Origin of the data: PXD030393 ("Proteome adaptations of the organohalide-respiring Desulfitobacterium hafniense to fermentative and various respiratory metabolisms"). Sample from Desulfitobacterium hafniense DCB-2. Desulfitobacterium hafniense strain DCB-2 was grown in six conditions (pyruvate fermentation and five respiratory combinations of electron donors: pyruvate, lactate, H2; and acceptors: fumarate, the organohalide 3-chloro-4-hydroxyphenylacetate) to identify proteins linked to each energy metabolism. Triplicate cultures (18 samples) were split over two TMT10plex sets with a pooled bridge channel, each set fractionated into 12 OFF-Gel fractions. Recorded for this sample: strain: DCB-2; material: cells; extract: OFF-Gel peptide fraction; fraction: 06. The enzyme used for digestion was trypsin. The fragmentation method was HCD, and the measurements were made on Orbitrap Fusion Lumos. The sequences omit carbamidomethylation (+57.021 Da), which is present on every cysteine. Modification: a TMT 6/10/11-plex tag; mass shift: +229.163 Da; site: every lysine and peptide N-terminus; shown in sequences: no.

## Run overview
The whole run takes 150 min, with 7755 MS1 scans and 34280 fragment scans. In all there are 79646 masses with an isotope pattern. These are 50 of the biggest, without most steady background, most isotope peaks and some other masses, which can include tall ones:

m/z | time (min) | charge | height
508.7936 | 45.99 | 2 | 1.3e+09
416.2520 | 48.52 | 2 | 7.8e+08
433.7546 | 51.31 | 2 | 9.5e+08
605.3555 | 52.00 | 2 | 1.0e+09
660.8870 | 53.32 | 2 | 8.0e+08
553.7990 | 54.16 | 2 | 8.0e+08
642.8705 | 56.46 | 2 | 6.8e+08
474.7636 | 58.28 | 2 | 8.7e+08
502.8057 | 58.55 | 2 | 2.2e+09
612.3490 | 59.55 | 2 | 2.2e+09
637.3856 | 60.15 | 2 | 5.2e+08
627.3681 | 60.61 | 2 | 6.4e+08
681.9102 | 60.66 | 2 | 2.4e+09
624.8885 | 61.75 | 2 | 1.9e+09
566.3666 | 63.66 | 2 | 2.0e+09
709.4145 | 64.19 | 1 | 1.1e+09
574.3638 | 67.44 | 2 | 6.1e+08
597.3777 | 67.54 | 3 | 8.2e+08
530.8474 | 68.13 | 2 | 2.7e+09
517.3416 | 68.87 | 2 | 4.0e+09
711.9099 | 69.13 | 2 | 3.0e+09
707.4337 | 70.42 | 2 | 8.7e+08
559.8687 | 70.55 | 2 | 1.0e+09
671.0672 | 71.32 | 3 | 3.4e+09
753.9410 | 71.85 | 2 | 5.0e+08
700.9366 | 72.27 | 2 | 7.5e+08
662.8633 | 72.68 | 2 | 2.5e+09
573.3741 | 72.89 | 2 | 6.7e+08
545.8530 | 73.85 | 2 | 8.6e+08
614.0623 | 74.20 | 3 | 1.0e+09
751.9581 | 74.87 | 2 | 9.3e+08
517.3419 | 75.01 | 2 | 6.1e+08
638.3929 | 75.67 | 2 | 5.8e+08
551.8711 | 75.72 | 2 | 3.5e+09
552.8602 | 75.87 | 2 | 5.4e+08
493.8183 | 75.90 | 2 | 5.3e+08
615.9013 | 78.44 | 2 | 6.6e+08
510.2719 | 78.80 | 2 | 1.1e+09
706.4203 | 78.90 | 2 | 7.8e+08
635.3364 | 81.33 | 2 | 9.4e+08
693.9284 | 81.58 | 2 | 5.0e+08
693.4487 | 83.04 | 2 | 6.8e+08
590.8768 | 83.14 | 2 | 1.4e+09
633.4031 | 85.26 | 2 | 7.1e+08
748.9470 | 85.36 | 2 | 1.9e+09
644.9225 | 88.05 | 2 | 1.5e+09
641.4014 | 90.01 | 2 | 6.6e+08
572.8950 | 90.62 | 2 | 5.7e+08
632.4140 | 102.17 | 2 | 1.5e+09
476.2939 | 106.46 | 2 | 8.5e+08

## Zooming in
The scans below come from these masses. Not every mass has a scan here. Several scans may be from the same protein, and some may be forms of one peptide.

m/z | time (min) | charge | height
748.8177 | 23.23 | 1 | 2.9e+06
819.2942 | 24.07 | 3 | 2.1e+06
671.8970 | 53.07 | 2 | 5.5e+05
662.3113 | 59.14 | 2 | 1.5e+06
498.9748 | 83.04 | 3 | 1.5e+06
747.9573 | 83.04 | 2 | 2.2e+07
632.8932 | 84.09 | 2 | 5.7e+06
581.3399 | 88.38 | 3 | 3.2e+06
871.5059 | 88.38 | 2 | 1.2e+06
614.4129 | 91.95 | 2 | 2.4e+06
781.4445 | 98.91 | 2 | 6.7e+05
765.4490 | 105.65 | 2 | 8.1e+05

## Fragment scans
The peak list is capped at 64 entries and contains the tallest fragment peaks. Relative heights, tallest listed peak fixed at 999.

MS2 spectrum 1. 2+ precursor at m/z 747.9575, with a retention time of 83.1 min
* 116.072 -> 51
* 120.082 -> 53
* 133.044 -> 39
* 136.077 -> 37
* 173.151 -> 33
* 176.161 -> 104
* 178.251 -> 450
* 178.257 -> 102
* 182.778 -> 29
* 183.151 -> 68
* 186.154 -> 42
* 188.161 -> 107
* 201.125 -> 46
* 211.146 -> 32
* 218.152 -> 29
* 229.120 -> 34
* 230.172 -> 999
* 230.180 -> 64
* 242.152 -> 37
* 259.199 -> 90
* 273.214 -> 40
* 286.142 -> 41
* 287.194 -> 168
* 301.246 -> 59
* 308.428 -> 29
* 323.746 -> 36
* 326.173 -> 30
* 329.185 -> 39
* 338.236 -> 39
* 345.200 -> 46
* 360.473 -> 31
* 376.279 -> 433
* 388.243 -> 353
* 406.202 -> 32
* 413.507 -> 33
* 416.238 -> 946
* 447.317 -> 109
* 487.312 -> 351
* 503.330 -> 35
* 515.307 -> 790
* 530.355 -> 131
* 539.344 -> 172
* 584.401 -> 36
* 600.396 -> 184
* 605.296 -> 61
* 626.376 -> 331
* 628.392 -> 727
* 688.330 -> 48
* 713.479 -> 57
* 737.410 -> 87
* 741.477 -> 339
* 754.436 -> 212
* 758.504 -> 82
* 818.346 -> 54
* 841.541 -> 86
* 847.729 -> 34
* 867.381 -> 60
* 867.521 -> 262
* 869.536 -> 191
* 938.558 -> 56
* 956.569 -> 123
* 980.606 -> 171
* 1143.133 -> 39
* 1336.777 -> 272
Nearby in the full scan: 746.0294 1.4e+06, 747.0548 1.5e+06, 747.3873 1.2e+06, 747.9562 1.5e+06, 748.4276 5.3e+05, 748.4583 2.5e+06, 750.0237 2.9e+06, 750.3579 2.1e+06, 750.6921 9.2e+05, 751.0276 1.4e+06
Fragment ions: 136.077: imm. Y | 201.125: int(EV-CO) | 229.120: int(EV) | 230.172: intact tag | 242.152: int(LQ) | 259.199: a1 | 287.194: b1 | 329.185: int(LQS) | 376.279: y1 | 388.243: a2 | 416.238: b2 | 487.312: a3 | 515.307: b3 | 539.344: y2 | 600.396: a4 | 626.376: y3 | 628.392: b4 | 713.479: a5 | 737.410: y4-NH3 | 741.477: b5 | 754.436: y4 | 841.541: a6 | 867.521: y5 | 869.536: b6 | 938.558: b7-H2O | 956.569: b7 | 980.606: y6
Match: GEVILQSYK (very high)

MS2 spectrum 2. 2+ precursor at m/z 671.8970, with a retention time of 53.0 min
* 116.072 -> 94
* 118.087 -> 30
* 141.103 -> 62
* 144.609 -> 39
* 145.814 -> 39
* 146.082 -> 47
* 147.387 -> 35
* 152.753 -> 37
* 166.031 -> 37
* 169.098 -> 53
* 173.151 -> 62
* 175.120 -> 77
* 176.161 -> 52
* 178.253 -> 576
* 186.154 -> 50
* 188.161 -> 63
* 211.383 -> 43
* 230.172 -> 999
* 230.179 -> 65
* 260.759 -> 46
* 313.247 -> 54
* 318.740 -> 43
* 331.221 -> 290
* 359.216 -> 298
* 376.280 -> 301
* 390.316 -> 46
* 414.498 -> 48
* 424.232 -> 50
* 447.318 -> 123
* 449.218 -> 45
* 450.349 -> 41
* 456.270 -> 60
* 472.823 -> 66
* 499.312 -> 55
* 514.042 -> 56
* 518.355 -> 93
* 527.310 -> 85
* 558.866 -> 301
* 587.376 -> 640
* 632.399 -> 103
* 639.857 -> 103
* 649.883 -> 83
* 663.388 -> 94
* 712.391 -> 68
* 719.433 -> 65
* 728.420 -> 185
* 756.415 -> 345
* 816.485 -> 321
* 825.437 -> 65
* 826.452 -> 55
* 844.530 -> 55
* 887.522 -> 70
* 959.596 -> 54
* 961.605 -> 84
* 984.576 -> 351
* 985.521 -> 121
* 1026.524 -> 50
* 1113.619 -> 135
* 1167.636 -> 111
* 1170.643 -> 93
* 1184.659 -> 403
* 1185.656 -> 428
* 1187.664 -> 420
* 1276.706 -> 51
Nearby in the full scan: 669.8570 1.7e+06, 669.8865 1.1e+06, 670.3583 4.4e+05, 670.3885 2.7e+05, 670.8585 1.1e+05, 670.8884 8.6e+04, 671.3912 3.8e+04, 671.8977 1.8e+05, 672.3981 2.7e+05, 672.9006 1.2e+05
Fragment ions: 230.172: intact tag | 331.221: a1 | 359.216: b1 | 376.280: y1 | 447.318: y2 | 456.270: b2 | 499.312: a3 | 518.355: y3 | 527.310: b3 | 632.399: y4 | 663.388: prec-NH3²⁺ | 719.433: y5 | 816.485: y6 | 825.437: b6 | 887.522: y7 | 984.576: y8
Match: EPAPSNAAK (very high)

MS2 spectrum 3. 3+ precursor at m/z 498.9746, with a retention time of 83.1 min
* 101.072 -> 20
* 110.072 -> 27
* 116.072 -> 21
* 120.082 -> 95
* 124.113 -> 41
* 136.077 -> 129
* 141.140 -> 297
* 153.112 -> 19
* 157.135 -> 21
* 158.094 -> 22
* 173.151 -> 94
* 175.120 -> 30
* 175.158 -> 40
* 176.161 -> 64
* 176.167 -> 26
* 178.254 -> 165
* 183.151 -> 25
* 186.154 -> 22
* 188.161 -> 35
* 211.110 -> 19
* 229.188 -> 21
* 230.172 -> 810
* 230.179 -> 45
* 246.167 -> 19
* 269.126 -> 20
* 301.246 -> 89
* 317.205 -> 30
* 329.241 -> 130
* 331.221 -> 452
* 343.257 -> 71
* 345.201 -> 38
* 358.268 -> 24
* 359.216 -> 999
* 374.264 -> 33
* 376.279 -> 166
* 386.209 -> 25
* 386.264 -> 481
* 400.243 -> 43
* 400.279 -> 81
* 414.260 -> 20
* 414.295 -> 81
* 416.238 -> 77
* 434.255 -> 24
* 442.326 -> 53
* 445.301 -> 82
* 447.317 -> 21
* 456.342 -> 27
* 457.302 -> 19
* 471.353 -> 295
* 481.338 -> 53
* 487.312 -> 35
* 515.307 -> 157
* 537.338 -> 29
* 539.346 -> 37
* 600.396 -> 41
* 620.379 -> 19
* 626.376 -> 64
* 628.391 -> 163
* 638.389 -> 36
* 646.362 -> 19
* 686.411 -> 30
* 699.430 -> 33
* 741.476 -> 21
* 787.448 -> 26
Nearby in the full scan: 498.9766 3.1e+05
The same neutral mass as scan 1, in a different charge state and at about the same time. The peaks in common include that scan's b2, b3, b4, b5, y1, y2 and y3.
Fragment ions: 101.072: imm. Q | 136.077: imm. Y | 230.172: intact tag | 358.268: y1-H2O | 376.279: y1 | 416.238: b2 | 487.312: a3 | 515.307: b3 | 539.346: y2 | 600.396: a4 | 626.376: y3 | 628.391: b4 | 741.476: b5
Match: GEVILQSYK (high)

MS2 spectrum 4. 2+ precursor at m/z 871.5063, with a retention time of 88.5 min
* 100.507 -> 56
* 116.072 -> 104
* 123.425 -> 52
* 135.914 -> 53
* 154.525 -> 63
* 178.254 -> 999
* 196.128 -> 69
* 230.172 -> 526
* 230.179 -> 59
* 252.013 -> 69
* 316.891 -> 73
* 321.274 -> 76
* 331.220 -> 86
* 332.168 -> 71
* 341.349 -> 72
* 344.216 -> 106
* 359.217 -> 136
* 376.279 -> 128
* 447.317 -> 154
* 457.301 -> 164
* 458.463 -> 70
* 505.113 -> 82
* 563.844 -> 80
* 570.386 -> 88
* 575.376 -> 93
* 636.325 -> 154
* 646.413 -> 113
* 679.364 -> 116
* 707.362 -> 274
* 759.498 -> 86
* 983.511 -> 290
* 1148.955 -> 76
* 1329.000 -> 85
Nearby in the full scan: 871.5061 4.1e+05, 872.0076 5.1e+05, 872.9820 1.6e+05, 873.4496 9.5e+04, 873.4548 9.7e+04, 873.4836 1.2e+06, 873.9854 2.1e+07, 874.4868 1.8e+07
Fragment ions: 230.172: intact tag | 331.220: a1 | 359.217: b1 | 376.279: y1 | 447.317: y2 | 575.376: y3 | 636.325: b3 | 646.413: y4 | 679.364: a4 | 707.362: b4 | 759.498: y5 | 983.511: b6
Match: EYNAYLIAQAK (very high)

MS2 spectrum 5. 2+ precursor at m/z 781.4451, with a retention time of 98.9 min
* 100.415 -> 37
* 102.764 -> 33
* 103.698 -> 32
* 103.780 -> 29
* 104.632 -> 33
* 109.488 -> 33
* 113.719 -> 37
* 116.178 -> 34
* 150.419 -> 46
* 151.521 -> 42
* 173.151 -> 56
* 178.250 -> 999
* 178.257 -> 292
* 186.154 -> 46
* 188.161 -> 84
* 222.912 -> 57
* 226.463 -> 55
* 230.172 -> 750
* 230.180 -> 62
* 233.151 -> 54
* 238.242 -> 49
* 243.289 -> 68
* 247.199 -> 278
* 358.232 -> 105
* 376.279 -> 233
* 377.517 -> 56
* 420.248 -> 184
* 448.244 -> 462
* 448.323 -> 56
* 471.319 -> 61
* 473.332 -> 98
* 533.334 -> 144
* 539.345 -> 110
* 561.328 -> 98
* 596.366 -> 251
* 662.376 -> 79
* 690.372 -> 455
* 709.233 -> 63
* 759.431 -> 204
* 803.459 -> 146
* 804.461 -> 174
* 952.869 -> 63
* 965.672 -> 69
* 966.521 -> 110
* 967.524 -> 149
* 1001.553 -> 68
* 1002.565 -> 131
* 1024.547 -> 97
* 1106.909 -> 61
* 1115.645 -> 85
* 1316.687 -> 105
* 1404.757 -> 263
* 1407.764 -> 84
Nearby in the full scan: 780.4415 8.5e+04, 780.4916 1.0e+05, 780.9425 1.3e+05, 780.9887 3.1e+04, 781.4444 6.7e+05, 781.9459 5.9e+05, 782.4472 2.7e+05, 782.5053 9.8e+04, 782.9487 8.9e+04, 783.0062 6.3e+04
Fragment ions: 230.172: intact tag | 376.279: y1 | 420.248: a1 | 448.244: b1 | 533.334: a2 | 539.345: y2 | 561.328: b2 | 596.366: y3 | 662.376: a3 | 690.372: b3 | 759.431: y4 | 803.459: b4 | 966.521: b5 | 1001.553: y6
Match: W(diox)IELYGYK (high)

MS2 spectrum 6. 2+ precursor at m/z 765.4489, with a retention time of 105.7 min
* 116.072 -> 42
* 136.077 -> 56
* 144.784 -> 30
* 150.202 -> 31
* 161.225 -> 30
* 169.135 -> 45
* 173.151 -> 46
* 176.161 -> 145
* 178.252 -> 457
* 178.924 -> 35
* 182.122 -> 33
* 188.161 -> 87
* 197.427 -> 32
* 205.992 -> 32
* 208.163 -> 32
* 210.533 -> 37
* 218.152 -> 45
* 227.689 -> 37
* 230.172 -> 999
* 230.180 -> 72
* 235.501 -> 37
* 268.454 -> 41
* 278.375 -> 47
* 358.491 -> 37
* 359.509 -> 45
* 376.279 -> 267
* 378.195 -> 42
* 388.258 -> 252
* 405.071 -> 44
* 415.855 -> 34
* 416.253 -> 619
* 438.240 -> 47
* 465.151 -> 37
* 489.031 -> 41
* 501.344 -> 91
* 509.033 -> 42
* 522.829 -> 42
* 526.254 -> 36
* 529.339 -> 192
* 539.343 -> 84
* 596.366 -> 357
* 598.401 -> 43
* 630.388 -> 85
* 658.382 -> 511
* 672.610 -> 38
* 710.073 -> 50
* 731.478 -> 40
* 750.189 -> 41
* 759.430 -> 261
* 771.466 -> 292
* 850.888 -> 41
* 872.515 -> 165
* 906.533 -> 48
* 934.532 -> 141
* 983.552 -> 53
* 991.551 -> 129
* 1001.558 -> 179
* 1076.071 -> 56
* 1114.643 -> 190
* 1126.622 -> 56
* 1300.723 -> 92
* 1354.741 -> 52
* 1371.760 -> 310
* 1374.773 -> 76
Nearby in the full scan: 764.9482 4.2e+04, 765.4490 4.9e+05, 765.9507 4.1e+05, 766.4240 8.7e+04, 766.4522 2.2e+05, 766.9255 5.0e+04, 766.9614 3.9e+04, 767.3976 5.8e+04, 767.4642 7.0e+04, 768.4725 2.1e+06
Relative to scan 5, the neutral mass is about 31.99 Da lighter. Shared peaks include that scan's y1, y2, y3, y4 and y6. Shifted by that mass: that scan's b1 to 416.253, b2 to 529.339, b3 to 658.382, b4 to 771.466, b5 to 934.532.
Fragment ions: 136.077: imm. Y | 230.172: intact tag | 376.279: y1 | 388.258: a1 | 416.253: b1 | 501.344: a2 | 529.339: b2 | 539.343: y2 | 596.366: y3 | 630.388: a3 | 658.382: b3 | 759.430: y4 | 771.466: b4 | 872.515: y5 | 906.533: a5 | 934.532: b5 | 983.552: y6-H2O | 991.551: b6 | 1001.558: y6 | 1114.643: y7
Match: WIELYGYK (very high)

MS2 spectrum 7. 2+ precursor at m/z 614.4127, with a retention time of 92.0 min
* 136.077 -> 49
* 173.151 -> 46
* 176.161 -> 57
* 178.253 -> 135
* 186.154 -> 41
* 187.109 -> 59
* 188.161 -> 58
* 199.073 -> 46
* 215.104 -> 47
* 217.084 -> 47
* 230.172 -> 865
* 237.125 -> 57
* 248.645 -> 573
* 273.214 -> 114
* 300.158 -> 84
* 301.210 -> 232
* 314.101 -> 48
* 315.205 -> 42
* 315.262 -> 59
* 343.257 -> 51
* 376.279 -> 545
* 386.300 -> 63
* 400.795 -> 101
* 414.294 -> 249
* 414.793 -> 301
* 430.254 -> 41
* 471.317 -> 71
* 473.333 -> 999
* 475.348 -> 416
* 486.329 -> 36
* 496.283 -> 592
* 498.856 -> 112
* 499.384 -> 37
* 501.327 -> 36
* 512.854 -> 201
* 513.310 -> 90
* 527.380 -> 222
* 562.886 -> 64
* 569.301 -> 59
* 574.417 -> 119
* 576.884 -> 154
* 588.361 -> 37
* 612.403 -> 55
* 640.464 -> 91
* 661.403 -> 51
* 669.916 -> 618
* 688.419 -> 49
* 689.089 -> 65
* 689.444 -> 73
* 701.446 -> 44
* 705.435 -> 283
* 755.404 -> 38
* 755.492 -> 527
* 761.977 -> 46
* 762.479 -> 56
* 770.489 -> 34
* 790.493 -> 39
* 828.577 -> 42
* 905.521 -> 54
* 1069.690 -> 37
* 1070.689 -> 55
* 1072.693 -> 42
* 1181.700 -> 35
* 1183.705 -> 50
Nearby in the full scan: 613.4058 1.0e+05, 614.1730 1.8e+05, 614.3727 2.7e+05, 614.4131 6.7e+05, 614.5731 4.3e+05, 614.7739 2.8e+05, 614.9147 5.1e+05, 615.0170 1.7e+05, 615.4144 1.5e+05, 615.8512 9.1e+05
Fragment ions: 230.172: intact tag | 273.214: a1 | 301.210: b1 | 376.279: y1 | 386.300: a2 | 414.294: b2 | 473.333: y2 | 499.384: a3 | 527.380: b3 | 588.361: y3 | 640.464: b4 | 701.446: y4 | 755.492: b5
Match: ALLLDPK (very high)

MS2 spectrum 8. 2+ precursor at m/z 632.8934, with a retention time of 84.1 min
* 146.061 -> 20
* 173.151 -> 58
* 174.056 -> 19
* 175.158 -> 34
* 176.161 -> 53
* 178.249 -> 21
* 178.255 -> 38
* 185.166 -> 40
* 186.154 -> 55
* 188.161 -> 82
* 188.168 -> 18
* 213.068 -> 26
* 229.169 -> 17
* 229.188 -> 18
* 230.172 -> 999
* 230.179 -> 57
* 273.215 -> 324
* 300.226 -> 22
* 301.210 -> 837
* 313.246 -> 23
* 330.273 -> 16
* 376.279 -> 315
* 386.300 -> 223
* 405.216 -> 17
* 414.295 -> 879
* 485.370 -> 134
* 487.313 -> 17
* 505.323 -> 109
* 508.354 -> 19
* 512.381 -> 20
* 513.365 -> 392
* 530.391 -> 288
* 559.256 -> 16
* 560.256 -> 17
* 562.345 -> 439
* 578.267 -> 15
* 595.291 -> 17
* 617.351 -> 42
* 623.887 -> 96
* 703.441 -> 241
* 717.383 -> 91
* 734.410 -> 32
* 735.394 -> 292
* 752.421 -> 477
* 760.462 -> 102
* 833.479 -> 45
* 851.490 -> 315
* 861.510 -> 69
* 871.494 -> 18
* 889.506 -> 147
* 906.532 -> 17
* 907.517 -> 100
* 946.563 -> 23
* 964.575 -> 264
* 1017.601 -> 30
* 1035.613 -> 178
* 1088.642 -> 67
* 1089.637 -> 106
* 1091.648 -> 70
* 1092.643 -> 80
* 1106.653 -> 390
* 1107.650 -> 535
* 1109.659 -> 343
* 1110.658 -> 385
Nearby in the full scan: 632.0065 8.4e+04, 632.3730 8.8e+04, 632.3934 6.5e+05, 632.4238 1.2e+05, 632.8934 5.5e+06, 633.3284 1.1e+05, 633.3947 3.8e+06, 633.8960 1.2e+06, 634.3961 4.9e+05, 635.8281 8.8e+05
Fragment ions: 230.172: intact tag | 273.215: a1 | 301.210: b1 | 376.279: y1 | 386.300: a2 | 414.295: b2 | 485.370: a3 | 487.313: y2-H2O | 505.323: y2 | 513.365: b3 | 562.345: y3 | 623.887: prec-H2O²⁺ | 703.441: b4 | 734.410: y4-H2O | 735.394: y4-NH3 | 752.421: y4 | 760.462: b5 | 833.479: y5-H2O | 851.490: y5 | 861.510: a6 | 871.494: b6-H2O | 889.506: b6 | 946.563: y6-H2O | 964.575: y6
Match: ALVW(kyn)GEK (high)

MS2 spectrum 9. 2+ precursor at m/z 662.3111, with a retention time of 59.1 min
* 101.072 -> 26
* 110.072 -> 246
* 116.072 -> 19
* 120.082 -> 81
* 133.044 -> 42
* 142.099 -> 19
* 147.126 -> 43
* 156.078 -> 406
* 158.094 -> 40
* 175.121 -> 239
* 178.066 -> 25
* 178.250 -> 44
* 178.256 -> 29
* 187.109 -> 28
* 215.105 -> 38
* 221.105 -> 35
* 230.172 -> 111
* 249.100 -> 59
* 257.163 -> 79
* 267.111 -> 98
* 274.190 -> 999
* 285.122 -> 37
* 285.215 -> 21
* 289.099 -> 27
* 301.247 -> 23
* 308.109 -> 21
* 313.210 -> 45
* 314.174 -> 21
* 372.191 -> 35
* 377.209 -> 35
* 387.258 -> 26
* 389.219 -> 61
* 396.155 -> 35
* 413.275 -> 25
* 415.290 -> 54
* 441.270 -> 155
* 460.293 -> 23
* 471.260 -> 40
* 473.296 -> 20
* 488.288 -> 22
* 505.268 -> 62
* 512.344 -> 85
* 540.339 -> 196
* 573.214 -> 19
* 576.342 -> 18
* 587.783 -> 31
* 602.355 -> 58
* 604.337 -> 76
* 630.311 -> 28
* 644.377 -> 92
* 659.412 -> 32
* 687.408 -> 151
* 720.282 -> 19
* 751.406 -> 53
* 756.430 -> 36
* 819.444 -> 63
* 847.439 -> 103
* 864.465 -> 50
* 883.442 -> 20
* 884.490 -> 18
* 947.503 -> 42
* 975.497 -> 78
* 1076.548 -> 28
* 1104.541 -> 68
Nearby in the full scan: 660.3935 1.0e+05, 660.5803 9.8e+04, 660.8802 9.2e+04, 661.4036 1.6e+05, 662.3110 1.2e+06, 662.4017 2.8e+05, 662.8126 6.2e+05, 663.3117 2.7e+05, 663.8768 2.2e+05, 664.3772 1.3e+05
Fragment ions: 101.072: imm. Q | 110.072: imm. H | 120.082: imm. F | 133.044: imm. C(cam) | 156.078: y1 | 230.172: intact tag | 267.111: y2-H2O | 285.122: y2 | 377.209: b1 | 396.155: y3-NH3 | 441.270: b2-CH4SO | 505.268: b2 | 540.339: b3-CH4SO | 573.214: y4 | 576.342: a3 | 604.337: b3 | 630.311: prec-CH4SO²⁺ | 687.408: b4-CH4SO | 720.282: y5 | 751.406: b4 | 847.439: b5-CH4SO | 975.497: b6-CH4SO | 1104.541: b7-CH4SO
Match: M(ox)QVFCQEH (very high)

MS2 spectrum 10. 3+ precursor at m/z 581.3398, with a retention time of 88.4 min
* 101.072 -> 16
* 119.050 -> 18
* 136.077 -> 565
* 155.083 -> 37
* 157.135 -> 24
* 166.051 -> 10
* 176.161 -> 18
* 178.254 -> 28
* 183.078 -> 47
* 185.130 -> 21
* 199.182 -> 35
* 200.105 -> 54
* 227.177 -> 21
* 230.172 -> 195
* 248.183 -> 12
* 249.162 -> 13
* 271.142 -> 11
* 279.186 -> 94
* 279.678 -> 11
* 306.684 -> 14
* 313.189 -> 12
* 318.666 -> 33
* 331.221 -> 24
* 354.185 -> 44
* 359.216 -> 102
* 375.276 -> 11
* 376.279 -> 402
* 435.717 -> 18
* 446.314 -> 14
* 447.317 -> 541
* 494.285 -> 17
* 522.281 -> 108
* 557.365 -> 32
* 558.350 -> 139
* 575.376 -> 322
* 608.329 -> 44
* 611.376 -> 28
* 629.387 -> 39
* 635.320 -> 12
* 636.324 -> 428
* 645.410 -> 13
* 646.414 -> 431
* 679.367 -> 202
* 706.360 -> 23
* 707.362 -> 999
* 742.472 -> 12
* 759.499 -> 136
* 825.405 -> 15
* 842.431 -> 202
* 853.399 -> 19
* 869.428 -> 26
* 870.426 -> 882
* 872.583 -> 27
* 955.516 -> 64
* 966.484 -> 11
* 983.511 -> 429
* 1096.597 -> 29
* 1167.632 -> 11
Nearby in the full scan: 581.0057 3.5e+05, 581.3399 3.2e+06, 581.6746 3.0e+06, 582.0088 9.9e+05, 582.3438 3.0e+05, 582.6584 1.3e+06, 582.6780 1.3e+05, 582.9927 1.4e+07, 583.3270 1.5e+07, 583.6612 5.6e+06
Same neutral mass as scan 4, at another charge and at about the same time. Recurring here: that scan's b3, b4, b6, y1, y2, y3, y4 and y5.
Fragment ions: 101.072: imm. Q | 136.077: imm. Y | 157.135: int(IA-CO) | 185.130: int(IA) | 199.182: int(LI-CO) | 200.105: int(AQ) | 227.177: int(LI) | 230.172: intact tag | 271.142: int(AQA) | 279.678: y3-NH3²⁺ | 313.189: int(IAQ) | 331.221: a1 | 359.216: b1 | 376.279: y1 | 447.317: y2 | 494.285: a2 | 522.281: b2 | 557.365: y3-H2O | 558.350: y3-NH3 | 575.376: y3 | 608.329: a3 | 629.387: y4-NH3 | 636.324: b3 | 646.414: y4 | 679.367: a4 | 707.362: b4 | 742.472: y5-NH3 | 759.499: y5 | 842.431: a5 | 853.399: b5-NH3 | 870.426: b5 | 872.583: y6 | 955.516: a6 | 966.484: b6-NH3 | 983.511: b6 | 1096.597: b7 | 1167.632: b8
Match: EYNAYLIAQAK (very high)

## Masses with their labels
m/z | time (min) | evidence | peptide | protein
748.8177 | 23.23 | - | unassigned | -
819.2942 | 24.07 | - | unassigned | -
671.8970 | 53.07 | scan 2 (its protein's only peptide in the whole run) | EPAPSNAAK | Amino acid permease (B8FXM7) (rests on one peptide)
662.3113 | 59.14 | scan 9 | M(ox)QVFCQEH | Nitrilase/cyanide hydratase and apolipoprotein N-acyltransferase (B8G0V2)
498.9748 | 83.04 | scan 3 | GEVILQSYK | Nitrilase/cyanide hydratase and apolipoprotein N-acyltransferase (B8G0V2)
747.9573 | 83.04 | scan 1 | GEVILQSYK | Nitrilase/cyanide hydratase and apolipoprotein N-acyltransferase (B8G0V2)
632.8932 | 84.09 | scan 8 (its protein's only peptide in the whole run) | ALVW(kyn)GEK | Rubredoxin-type Fe(Cys)4 protein (B8FSQ6) (rests on one peptide)
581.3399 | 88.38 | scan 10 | EYNAYLIAQAK | Nitrilase/cyanide hydratase and apolipoprotein N-acyltransferase (B8G0V2)
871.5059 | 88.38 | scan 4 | EYNAYLIAQAK | Nitrilase/cyanide hydratase and apolipoprotein N-acyltransferase (B8G0V2)
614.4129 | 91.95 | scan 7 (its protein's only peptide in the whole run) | ALLLDPK | ABC transporter related (B8FXF3) (rests on one peptide)
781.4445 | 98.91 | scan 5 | W(diox)IELYGYK | Nitrilase/cyanide hydratase and apolipoprotein N-acyltransferase (B8G0V2)
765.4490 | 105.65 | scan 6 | WIELYGYK | Nitrilase/cyanide hydratase and apolipoprotein N-acyltransferase (B8G0V2)

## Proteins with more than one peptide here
- Scans 1, 3, 4, 5, 6, 9 and 10: 4 peptides of Nitrilase/cyanide hydratase and apolipoprotein N-acyltransferase (Dhaf_0304, B8G0V2). These scans cover residues 94-104, 125-141 and 152-159 of its 356 residues.